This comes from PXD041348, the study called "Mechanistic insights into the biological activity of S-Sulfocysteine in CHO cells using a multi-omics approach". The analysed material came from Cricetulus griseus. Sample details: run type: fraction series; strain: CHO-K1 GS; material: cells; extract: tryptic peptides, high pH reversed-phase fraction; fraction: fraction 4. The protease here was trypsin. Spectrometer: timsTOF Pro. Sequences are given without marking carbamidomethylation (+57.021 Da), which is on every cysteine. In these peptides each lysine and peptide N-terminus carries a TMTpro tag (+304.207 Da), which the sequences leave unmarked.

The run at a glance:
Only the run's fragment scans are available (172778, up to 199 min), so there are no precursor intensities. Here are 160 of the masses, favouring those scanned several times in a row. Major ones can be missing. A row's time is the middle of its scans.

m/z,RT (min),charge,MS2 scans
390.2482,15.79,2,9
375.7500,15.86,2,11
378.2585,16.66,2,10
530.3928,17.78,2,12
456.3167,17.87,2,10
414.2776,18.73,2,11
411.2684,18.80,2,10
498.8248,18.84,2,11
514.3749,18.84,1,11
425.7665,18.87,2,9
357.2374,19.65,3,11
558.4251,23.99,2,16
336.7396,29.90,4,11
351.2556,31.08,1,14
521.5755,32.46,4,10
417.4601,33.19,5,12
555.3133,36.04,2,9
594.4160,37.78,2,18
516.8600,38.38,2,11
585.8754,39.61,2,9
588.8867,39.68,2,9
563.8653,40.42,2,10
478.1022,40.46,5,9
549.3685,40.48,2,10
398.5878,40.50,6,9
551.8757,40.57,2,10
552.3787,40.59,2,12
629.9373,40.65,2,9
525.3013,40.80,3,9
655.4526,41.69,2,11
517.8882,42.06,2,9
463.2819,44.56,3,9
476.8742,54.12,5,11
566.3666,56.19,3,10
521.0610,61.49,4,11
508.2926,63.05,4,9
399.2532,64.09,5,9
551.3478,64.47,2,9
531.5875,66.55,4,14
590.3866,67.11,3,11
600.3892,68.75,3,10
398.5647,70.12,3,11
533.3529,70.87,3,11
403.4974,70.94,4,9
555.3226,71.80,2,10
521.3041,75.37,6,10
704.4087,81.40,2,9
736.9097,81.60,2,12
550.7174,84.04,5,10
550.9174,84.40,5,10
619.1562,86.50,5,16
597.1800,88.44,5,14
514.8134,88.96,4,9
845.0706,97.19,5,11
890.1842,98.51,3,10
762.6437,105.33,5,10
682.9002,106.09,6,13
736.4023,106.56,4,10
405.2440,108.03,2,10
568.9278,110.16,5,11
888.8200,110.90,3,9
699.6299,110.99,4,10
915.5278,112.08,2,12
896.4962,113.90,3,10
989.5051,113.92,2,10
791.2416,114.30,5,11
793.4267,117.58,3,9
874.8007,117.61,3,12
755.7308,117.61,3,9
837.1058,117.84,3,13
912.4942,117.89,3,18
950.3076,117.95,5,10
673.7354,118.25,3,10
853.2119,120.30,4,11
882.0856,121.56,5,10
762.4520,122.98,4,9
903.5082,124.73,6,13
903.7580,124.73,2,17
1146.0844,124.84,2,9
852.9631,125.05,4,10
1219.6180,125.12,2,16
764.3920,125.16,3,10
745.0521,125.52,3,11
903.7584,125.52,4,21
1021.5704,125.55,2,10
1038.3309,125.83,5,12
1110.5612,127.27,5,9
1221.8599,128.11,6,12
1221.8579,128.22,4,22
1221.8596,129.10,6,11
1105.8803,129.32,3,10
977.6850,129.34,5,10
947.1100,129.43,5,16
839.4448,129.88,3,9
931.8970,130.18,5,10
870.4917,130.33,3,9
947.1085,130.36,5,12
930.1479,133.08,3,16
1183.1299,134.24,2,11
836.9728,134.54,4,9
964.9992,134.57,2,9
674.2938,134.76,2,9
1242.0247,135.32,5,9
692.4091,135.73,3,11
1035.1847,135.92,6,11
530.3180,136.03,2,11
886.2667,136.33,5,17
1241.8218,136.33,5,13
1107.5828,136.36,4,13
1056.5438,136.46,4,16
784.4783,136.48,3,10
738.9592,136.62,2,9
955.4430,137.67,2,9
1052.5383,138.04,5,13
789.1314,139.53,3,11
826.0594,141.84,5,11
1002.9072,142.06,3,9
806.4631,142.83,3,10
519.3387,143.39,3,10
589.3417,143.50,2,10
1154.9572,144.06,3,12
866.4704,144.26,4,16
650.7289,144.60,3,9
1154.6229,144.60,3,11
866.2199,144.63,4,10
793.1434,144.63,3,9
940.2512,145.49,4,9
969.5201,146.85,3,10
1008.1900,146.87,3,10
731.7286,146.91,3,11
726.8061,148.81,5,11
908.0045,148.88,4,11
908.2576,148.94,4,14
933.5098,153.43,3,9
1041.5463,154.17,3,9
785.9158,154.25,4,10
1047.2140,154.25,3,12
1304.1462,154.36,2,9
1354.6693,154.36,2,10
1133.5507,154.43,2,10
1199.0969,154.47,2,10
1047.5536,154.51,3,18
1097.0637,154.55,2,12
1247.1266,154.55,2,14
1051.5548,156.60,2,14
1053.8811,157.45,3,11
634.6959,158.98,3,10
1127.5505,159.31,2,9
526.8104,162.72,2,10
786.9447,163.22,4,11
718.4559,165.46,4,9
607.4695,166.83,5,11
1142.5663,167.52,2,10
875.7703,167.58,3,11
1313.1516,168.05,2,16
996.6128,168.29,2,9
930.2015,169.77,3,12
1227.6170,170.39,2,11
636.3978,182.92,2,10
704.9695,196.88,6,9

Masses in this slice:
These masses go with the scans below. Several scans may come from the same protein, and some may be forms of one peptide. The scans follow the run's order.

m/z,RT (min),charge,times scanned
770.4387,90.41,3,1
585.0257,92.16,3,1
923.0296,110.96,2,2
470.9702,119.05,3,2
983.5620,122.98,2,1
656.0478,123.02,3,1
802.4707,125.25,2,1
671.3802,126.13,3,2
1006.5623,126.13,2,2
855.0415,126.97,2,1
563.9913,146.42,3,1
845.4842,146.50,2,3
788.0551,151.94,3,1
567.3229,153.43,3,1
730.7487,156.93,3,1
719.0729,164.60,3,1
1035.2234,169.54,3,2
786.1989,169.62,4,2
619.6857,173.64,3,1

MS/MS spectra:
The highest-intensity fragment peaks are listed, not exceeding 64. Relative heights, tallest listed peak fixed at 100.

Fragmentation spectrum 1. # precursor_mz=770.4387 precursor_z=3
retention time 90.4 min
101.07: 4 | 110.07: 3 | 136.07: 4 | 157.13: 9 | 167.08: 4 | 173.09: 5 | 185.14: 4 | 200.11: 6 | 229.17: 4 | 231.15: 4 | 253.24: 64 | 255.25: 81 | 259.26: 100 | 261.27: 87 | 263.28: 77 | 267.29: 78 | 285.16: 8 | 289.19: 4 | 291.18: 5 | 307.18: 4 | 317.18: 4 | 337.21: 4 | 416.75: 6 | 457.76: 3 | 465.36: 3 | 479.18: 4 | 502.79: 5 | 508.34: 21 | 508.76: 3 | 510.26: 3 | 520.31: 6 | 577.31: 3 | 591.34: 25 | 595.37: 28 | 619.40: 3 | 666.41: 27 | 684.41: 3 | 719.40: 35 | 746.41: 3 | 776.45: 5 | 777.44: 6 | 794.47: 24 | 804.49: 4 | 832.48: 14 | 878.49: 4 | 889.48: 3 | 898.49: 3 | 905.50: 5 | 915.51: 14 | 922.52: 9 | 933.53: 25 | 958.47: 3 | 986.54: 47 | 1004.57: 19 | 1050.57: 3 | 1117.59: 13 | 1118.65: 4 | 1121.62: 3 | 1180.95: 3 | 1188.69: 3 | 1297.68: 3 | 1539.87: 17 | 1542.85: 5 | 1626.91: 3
Assignments: y2 508.34, y3 595.37, y4 666.41, y5 794.47, y6 922.52, y7 1050.57, y8 1121.62, b2 520.31, b3 591.34, b4 719.40, b5 832.48, b6 933.53, b7 1004.57, b9 1188.69, y3-H2O(2+) 289.19, y5-NH3 777.44, y6-NH3 905.50, b6-H2O 915.51, a5 804.49, Imm-Q 101.07
Proposed peptides:
1. QSAQLTALAAQQQASGK (99%)
Source protein: Synapse-associated protein 1 (Syap1, A0A8C2QJZ0)

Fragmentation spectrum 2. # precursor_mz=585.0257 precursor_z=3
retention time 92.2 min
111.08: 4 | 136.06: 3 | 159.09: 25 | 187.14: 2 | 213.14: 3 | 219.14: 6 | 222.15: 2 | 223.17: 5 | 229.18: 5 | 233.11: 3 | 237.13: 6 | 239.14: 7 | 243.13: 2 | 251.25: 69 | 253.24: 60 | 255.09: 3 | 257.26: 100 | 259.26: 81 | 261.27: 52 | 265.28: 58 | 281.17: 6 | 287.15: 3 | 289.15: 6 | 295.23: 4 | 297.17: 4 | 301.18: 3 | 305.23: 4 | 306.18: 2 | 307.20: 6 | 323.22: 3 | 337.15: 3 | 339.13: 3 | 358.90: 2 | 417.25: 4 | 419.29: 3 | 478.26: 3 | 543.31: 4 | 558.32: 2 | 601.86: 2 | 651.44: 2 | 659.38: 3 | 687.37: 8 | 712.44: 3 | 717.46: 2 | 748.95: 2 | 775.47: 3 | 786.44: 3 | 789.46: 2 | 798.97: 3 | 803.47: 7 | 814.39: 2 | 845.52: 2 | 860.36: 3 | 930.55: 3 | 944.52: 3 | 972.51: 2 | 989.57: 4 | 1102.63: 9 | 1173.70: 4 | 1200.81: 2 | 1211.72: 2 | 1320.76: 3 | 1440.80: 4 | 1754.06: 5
Assignments: y3 651.44, b4 803.47, b5 989.57, b6 1102.63, b2-NH3 558.32, b3-NH3 687.37, b4-NH3 786.44, b5-NH3 972.51, b6-NH3(2+) 543.31, a4 775.47, Imm-W 159.09
Proposed peptides:
1. RNEVWLVKT (30%)
Source protein: Heme-binding protein 1 (Hebp1, G3HB42), if the peptide is right

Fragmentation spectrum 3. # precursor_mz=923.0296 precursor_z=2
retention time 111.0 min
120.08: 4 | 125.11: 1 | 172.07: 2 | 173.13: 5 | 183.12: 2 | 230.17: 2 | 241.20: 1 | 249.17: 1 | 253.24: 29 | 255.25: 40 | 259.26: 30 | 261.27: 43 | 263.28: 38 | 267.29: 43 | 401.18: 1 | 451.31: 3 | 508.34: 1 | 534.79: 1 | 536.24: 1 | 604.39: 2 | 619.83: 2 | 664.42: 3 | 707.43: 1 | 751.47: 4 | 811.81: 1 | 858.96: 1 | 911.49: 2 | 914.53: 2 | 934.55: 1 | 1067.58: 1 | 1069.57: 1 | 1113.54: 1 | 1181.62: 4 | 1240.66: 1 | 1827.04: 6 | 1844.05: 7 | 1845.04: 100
Assignments: y1 451.31, y2 508.34, y4 664.42, y7 934.55, b3 604.39, b4 751.47, b5 911.49, b7 1067.58, b8 1181.62, parent-NH3(2+) 914.53, parent 1845.04, Imm-F 120.08
Proposed peptides:
1. VVTFCGVNGVGK (90%)
Source protein: Signal recognition particle receptor subunit alpha (Srpra, G3HFJ5)

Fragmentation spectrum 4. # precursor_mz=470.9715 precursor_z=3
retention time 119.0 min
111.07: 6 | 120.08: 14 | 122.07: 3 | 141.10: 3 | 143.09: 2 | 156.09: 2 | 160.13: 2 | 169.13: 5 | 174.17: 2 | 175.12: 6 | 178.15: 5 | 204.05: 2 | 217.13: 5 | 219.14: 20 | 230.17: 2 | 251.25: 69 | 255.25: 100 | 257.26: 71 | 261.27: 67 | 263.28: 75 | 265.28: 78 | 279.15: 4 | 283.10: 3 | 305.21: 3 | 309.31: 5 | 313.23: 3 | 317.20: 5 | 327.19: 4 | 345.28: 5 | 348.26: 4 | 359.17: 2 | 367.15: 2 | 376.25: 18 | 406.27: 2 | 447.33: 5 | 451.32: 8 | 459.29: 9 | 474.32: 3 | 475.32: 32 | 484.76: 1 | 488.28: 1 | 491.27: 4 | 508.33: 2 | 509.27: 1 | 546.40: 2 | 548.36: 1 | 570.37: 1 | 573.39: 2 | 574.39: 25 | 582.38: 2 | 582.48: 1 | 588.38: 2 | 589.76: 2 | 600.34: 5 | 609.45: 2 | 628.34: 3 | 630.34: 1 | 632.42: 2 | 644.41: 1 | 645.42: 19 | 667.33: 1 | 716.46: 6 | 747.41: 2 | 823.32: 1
Assignments: y1 451.32, b1 376.25, b2 475.32, b3 574.39, b4 645.42, b5 716.46, a1 348.26, a2 447.33
Proposed peptides:
1. AVVAALMK (95%)
Source protein: Signal recognition particle receptor subunit alpha (Srpra, G3HFJ5)

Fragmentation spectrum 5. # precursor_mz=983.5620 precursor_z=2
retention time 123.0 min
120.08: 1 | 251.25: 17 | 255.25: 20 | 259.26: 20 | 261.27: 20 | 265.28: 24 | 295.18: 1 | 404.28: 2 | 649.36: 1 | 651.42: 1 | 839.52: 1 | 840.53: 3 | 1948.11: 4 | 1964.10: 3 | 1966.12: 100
Assignments: y3 651.42, y5 839.52, b1 404.28, parent 1966.12, Imm-F 120.08
Proposed peptides:
1. VMGTFSTVTSTVK (90%)
Source protein: Signal recognition particle receptor subunit alpha (Srpra, G3HFJ5)

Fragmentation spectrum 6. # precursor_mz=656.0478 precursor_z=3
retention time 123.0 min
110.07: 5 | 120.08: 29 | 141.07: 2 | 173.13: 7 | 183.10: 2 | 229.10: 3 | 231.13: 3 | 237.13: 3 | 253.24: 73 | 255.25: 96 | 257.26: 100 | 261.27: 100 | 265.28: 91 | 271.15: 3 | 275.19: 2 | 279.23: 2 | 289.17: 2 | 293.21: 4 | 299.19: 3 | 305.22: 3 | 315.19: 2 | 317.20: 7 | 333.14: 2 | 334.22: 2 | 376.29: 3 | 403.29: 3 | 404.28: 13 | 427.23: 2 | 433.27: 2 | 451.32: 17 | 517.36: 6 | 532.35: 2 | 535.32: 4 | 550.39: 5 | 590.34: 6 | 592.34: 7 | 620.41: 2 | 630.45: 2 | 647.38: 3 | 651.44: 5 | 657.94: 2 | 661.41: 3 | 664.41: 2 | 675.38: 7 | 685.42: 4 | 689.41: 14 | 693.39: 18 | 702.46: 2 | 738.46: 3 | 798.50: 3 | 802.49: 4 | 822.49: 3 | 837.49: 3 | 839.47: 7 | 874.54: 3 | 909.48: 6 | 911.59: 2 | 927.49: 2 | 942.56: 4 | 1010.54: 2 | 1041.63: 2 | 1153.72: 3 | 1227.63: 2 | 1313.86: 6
Assignments: y1 451.32, y2 550.39, y3 651.44, y4 738.46, b1 404.28, b2 535.32, b3 592.34, b4 693.39, b6 927.49, y5-NH3 822.49, b4-H2O 675.38, b6-H2O 909.48, b7-H2O 1010.54, a1 376.29, Imm-F 120.08
Proposed peptides:
1. VMGTFSTVTSTVK (99%)
Source protein: Signal recognition particle receptor subunit alpha (Srpra, G3HFJ5)

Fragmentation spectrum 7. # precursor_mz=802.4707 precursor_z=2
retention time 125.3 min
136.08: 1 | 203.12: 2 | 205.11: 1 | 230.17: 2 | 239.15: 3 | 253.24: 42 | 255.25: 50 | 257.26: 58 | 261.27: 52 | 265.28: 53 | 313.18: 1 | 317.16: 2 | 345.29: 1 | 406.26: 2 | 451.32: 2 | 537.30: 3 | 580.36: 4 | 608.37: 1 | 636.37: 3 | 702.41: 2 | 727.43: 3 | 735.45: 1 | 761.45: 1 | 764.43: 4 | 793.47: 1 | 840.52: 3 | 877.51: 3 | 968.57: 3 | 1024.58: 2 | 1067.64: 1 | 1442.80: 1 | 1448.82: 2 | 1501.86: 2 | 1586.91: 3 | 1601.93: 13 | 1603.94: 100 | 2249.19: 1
Assignments: y1 451.32, y2 580.36, y3 727.43, y4 840.52, y5 968.57, y6 1067.64, b1 406.26, b2 537.30, b3 636.37, b4 764.43, b5 877.51, b6 1024.58, a3 608.37, parent-H2O(2+) 793.47, parent 1603.94
Proposed peptides:
1. TMVQLFEK (90%)
Source protein: Signal recognition particle receptor subunit alpha (Srpra, G3HFJ5)

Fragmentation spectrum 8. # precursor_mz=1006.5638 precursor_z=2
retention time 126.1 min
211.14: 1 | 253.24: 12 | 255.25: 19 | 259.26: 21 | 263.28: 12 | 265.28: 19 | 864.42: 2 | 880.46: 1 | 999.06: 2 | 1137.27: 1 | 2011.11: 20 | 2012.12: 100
Assignments: b5 864.42, parent 2012.12
Proposed peptides:
1. MQDNAPLMTALAK (60%)
Source protein: Signal recognition particle receptor subunit alpha (Srpra, G3HFJ5), if the peptide is right

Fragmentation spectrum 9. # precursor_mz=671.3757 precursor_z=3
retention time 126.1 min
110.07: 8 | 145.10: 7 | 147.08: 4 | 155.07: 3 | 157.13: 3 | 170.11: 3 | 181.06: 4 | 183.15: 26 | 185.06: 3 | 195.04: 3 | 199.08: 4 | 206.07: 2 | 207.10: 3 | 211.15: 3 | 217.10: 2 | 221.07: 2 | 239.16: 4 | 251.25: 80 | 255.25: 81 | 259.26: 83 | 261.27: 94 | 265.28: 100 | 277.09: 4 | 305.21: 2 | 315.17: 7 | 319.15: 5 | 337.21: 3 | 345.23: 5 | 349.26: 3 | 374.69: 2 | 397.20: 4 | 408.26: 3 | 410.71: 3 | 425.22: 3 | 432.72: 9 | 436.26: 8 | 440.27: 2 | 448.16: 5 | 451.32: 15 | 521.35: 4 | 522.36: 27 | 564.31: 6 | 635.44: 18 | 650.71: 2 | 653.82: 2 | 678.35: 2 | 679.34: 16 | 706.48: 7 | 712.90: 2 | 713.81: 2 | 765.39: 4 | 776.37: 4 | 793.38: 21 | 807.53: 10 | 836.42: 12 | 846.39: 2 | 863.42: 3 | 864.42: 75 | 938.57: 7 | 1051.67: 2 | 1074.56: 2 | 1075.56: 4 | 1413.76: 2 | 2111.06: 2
Assignments: y1 451.32, y2 522.36, y3 635.44, y4 706.48, y5 807.53, y6 938.57, y7 1051.67, b1 436.26, b2 564.31, b3 679.34, b4 793.38, b5 864.42, b7 1074.56, y4-NH3(2+) 345.23, b4-NH3 776.37, a1 408.26, a4 765.39, a5 836.42, intact tag 305.21
Proposed peptides:
1. MQDNAPLMTALAK (99%)
Source protein: Signal recognition particle receptor subunit alpha (Srpra, G3HFJ5)

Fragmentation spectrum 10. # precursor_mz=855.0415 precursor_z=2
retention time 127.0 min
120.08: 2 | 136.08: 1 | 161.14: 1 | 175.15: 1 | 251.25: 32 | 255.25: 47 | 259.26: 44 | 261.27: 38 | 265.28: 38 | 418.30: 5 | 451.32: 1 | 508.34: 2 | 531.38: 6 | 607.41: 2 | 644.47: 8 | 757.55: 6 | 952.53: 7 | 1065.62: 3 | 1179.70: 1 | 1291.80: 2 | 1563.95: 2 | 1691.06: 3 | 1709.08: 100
Assignments: y1 451.32, y2 508.34, y3 607.41, y7 952.53, y8 1065.62, y10 1291.80, b1 418.30, b2 531.38, b3 644.47, b4 757.55, parent 1709.08
Proposed peptides:
1. LLIIGNSSVGK (50%)
2. LLLIGNSSVGK (20%)
3. ILIIGNSSVGK (20%)
Source protein: Ras-related protein Rab-3 (Rab3c, A0A8C2MR97)

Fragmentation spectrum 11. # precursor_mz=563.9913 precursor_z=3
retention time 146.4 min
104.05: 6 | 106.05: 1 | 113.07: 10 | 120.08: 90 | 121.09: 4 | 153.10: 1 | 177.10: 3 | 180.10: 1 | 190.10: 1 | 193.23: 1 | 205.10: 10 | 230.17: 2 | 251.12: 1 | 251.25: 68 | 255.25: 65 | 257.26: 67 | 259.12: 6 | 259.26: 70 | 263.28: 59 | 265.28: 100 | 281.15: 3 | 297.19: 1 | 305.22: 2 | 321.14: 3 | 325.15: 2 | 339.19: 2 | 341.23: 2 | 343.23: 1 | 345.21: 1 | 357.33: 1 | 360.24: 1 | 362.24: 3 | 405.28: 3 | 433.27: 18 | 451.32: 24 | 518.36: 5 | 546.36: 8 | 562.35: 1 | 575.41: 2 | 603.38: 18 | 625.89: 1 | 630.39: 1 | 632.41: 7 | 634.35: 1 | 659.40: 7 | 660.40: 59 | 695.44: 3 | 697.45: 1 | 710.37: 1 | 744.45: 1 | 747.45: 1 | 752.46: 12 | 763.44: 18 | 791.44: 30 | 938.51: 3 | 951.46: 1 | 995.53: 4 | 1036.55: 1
Assignments: y1 451.32, y3 695.44, y4 752.46, b1 362.24, b2 433.27, b3 546.36, b4 603.38, b5 660.40, b6 791.44, b7 938.51, b8 995.53, a2 405.28, a3 518.36, a5 632.41, a6 763.44, Imm-M 104.05, Imm-F 120.08, Imm-F M+1 121.09
Proposed peptides:
1. GALGGMFGMLK (99%)
Source protein: Signal recognition particle receptor subunit alpha (Srpra, G3HFJ5)

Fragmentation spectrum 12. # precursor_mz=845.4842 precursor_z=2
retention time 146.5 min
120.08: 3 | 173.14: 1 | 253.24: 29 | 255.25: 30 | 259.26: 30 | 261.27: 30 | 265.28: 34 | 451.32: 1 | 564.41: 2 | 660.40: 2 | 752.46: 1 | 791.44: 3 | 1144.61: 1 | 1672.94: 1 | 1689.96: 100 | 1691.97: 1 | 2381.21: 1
The same neutral mass as scan 11, at another charge and at about the same time. Shared peaks include that scan's b5, b6, y1 and y4.
Assignments: y1 451.32, y2 564.41, y4 752.46, y8 1144.61, b5 660.40, b6 791.44, parent 1689.96, Imm-F 120.08
Proposed peptides:
1. GALGGMFGMLK (90%)
Source protein: Signal recognition particle receptor subunit alpha (Srpra, G3HFJ5)

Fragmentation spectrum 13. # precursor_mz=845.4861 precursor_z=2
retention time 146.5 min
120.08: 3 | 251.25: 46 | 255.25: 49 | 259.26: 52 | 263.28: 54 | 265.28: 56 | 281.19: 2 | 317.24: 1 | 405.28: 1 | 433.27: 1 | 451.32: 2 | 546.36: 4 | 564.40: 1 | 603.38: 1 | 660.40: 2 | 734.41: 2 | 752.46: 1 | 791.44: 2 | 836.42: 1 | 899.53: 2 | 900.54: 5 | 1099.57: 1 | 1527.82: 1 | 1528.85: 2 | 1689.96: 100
Same precursor as scan 12 and at about the same time. The peaks in common include that scan's b5, b6, y1, y2 and y4.
Assignments: y1 451.32, y2 564.40, y4 752.46, y5 899.53, b2 433.27, b3 546.36, b4 603.38, b5 660.40, b6 791.44, a2 405.28, parent 1689.96
Proposed peptides:
1. GALGGMFGMLK (90%)
Source protein: Signal recognition particle receptor subunit alpha (Srpra, G3HFJ5)

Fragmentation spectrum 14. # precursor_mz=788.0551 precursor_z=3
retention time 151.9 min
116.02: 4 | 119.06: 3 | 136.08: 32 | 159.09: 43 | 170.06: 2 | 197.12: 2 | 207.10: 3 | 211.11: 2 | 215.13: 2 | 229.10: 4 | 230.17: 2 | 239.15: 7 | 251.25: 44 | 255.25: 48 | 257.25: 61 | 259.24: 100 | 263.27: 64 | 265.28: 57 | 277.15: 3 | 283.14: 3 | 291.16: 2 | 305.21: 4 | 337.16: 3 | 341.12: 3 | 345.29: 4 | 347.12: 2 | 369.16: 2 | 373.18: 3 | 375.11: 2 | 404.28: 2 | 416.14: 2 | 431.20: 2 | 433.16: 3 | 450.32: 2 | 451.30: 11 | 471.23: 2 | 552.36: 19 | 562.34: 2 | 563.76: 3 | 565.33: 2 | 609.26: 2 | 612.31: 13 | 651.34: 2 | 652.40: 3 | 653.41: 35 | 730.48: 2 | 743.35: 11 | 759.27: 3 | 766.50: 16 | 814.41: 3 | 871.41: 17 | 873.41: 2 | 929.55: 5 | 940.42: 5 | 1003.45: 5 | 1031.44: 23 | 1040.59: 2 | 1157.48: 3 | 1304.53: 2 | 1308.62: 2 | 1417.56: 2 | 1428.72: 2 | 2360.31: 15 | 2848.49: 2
Assignments: y2 552.36, y3 653.41, y4 766.50, y5 929.55, b2 612.31, b3 743.35, b4 871.41, b5 1031.44, b7 1304.53, y6-H2O 1040.59, a5 1003.45, Imm-Y 136.08, Imm-W 159.09, intact tag 305.21
Proposed peptides:
1. FCMQCWSEYLTTK (99%)
Source protein: E3 ubiquitin-protein ligase ARIH1 (Arih1, A0A8C2MXR1)

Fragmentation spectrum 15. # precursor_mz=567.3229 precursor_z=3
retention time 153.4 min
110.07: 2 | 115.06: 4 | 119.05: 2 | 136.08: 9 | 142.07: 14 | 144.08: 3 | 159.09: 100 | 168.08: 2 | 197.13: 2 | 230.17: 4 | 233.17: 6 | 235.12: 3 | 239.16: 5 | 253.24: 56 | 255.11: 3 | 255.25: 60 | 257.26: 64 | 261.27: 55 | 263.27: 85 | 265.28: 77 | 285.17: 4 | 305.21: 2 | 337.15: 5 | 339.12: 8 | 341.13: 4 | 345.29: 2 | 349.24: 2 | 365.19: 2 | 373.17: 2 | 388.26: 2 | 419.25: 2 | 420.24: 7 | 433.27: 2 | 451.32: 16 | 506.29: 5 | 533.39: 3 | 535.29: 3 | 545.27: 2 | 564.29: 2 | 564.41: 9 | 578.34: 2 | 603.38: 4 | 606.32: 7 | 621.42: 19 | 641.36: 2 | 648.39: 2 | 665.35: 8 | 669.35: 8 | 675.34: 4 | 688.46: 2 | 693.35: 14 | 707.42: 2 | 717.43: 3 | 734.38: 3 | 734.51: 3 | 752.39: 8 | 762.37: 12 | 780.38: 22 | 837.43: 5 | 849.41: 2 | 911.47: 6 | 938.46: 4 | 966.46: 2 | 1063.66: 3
Assignments: y1 451.32, y2 564.41, y3 621.42, y4 734.51, b1 420.24, b2 606.32, b3 693.35, b4 780.38, b5 966.46, b3-H2O 675.34, b4-H2O 762.37, a3 665.35, a4 752.39, a5 938.46, Imm-W 159.09, intact tag 305.21
Proposed peptides:
1. DWSSWLGLK (99%)
Source protein: Synapse-associated protein 1 (Syap1, A0A8C2QJZ0)

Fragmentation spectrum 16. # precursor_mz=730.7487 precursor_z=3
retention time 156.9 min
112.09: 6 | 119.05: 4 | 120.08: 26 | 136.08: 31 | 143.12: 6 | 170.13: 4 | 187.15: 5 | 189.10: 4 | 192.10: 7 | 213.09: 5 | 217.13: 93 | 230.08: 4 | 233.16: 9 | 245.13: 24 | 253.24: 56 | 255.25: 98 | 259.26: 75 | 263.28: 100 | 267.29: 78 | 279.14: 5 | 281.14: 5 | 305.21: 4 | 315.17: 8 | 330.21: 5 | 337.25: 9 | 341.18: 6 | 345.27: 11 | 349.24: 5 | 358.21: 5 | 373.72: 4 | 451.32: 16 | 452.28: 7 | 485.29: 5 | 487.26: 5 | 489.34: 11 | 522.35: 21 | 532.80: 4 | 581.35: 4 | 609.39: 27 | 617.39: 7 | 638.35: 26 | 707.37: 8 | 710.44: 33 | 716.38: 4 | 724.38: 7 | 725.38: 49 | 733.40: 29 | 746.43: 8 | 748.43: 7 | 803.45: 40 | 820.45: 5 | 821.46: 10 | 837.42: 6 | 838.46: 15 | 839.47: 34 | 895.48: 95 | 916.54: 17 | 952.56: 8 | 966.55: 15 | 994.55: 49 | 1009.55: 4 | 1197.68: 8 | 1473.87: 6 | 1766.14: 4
Assignments: y1 451.32, y2 522.35, y3 609.39, y4 710.44, y5 839.47, y6 952.56, b1 452.28, b3 638.35, b4 725.38, b5 838.46, b6 895.48, b7 994.55, y5-H2O 821.46, b4-H2O 707.37, b5-H2O 820.45, a7 966.55, internal PFL 358.21, internal PFLE 487.26, Imm-F 120.08, intact tag 305.21
Proposed peptides:
1. FADSLGVPFLETSAK (99%)
Source protein: small monomeric GTPase (Rab1b, G3I2E9)

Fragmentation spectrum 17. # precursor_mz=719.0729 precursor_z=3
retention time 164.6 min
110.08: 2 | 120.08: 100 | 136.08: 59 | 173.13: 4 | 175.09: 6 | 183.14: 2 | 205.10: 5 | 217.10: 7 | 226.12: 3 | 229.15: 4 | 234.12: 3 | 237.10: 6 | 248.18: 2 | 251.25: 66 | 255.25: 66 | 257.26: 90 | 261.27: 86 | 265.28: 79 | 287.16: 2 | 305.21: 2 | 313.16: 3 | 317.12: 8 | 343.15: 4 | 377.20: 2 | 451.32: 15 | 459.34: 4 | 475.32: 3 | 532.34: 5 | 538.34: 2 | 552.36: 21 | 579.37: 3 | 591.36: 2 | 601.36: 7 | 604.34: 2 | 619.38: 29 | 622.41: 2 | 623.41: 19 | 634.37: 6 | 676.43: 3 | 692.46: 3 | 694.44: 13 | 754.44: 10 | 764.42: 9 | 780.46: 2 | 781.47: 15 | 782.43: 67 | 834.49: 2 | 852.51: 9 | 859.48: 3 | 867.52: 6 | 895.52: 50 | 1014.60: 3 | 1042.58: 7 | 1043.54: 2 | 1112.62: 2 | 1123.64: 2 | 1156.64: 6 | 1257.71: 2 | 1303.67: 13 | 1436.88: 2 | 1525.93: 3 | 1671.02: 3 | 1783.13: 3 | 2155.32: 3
Assignments: y1 451.32, y2 552.36, y3 623.41, y4 694.44, y5 781.47, y6 852.51, b2 475.32, b3 532.34, b4 619.38, b5 782.43, b6 895.52, b7 1042.58, b8 1156.64, y4-H2O 676.43, y6-H2O 834.49, b4-H2O 601.36, b5-H2O 764.42, a5 754.44, a6 867.52, a7 1014.60, Imm-F 120.08, Imm-Y 136.08, intact tag 305.21
Proposed peptides:
1. GLGSYLFNFASAATK (99%)
Source protein: Synapse-associated protein 1 (Syap1, A0A8C2QJZ0)

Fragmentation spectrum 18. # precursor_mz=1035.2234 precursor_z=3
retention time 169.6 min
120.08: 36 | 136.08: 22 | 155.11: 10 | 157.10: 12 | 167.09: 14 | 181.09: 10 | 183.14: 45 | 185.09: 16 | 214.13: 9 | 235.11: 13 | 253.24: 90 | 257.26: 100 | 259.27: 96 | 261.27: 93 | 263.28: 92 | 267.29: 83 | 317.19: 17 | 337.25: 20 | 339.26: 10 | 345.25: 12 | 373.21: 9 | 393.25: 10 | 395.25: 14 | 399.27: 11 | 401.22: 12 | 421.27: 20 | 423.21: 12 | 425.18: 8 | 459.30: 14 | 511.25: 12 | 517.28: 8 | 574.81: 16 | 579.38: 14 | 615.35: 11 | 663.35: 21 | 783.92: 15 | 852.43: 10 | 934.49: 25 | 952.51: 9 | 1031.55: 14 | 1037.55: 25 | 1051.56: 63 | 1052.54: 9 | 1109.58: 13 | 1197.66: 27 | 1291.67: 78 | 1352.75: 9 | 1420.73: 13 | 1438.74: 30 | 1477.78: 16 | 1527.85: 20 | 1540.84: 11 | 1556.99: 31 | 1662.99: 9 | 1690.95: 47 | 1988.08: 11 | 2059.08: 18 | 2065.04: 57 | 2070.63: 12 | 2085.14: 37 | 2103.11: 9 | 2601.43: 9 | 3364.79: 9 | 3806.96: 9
Assignments: y2 579.38, y9 1291.67, y10 1438.74, b7 952.51, b8 1051.56, y10-H2O 1420.73, b7-H2O 934.49, b12-H2O 1477.78, Imm-F 120.08
Proposed peptides:
1. GIGMGMTVPISFAVFPNEDGSLQK (60%)
Source protein: Heme-binding protein 1 (Hebp1, G3HB42), if the peptide is right

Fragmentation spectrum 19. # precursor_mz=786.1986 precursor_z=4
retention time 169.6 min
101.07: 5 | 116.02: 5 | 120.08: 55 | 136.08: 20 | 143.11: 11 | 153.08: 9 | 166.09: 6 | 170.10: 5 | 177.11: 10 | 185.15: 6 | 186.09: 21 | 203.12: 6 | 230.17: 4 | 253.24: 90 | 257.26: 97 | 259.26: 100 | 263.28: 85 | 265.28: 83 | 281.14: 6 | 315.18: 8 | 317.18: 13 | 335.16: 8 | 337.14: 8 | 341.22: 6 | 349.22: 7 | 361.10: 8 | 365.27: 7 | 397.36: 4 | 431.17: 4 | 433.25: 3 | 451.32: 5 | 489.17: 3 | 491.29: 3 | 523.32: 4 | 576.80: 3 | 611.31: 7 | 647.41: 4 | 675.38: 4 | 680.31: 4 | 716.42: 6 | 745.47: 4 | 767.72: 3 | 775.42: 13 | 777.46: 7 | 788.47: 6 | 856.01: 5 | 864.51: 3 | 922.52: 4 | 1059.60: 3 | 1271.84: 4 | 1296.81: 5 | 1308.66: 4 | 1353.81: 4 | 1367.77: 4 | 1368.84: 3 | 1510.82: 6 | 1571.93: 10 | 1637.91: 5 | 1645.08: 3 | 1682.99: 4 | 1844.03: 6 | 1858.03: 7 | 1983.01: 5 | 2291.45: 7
Assignments: y1 451.32, y6 1296.81, y9(2+) 777.46, y10 1682.99, b5 775.42
Proposed peptides:
1. NVAADIAVQLCESVANKLEGK (90%)
Source protein: Signal recognition particle receptor subunit alpha (Srpra, G3HFJ5)

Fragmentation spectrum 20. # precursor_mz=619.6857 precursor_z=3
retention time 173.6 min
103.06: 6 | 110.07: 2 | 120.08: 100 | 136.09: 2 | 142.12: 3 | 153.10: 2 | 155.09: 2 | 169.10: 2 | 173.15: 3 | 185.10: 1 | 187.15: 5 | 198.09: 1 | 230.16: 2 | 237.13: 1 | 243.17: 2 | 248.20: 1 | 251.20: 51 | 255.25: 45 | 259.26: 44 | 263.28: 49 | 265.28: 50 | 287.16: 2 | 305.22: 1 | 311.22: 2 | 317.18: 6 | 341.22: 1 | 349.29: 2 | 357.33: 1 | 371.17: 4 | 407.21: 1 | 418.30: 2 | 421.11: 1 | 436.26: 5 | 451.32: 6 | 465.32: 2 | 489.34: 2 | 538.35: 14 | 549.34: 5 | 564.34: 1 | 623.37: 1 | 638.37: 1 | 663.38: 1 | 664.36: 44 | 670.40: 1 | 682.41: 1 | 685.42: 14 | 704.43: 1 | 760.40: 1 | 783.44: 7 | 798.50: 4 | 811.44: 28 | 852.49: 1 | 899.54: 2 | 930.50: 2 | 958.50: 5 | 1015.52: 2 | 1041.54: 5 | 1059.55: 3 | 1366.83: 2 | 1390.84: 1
Assignments: y1 451.32, y2 538.35, y3 685.42, y4 798.50, y5 899.54, b1 436.26, b2 549.34, b3 664.36, b4 811.44, b5 958.50, b6 1059.55, b6-H2O 1041.54, a4 783.44, a5 930.50, Imm-F 120.08
Proposed peptides:
1. MLDFFTIFSK (99%)
Source protein: Signal recognition particle receptor subunit alpha (Srpra, G3HFJ5)

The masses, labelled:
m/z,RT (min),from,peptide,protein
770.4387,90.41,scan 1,QSAQLTALAAQQQASGK,Syap1
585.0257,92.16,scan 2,RNEVWLVKT (only a guess),"Hebp1, if the peptide is right"
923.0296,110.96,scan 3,VVTFCGVNGVGK,Srpra
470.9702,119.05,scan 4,AVVAALMK,Srpra
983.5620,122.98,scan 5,VMGTFSTVTSTVK,Srpra
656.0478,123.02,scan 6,VMGTFSTVTSTVK,Srpra
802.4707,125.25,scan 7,TMVQLFEK,Srpra
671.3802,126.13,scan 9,MQDNAPLMTALAK,Srpra
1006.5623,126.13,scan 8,MQDNAPLMTALAK (uncertain),"Srpra, if the peptide is right"
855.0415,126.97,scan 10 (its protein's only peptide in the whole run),LLIIGNSSVGK (I or L uncertain),Rab3c (rests on one peptide)
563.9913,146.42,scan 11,GALGGMFGMLK,Srpra
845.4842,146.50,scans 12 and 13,GALGGMFGMLK,Srpra
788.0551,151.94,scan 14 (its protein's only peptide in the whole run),FCMQCWSEYLTTK,Arih1 (rests on one peptide)
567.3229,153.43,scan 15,DWSSWLGLK,Syap1
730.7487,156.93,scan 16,FADSLGVPFLETSAK,Rab1b
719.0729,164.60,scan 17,GLGSYLFNFASAATK,Syap1
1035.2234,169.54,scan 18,GIGMGMTVPISFAVFPNEDGSLQK (uncertain),"Hebp1, if the peptide is right"
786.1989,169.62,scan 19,NVAADIAVQLCESVANKLEGK,Srpra
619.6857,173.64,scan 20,MLDFFTIFSK,Srpra

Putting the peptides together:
- Scans 1, 15 and 17: 3 peptides of Synapse-associated protein 1 (Syap1, A0A8C2QJZ0). These scans cover residues 4-12, 65-79 and 220-236 of its 360 residues.
- Scans 3, 4, 5, 6, 7, 9, 11, 12, 13, 19 and 20: 8 peptides of Signal recognition particle receptor subunit alpha (Srpra, G3HFJ5). These scans cover residues 1-10, 313-323, 351-384, 418-429, 483-490, 523-535 and 628-635 of its 636 residues. Scan 8 may belong here too.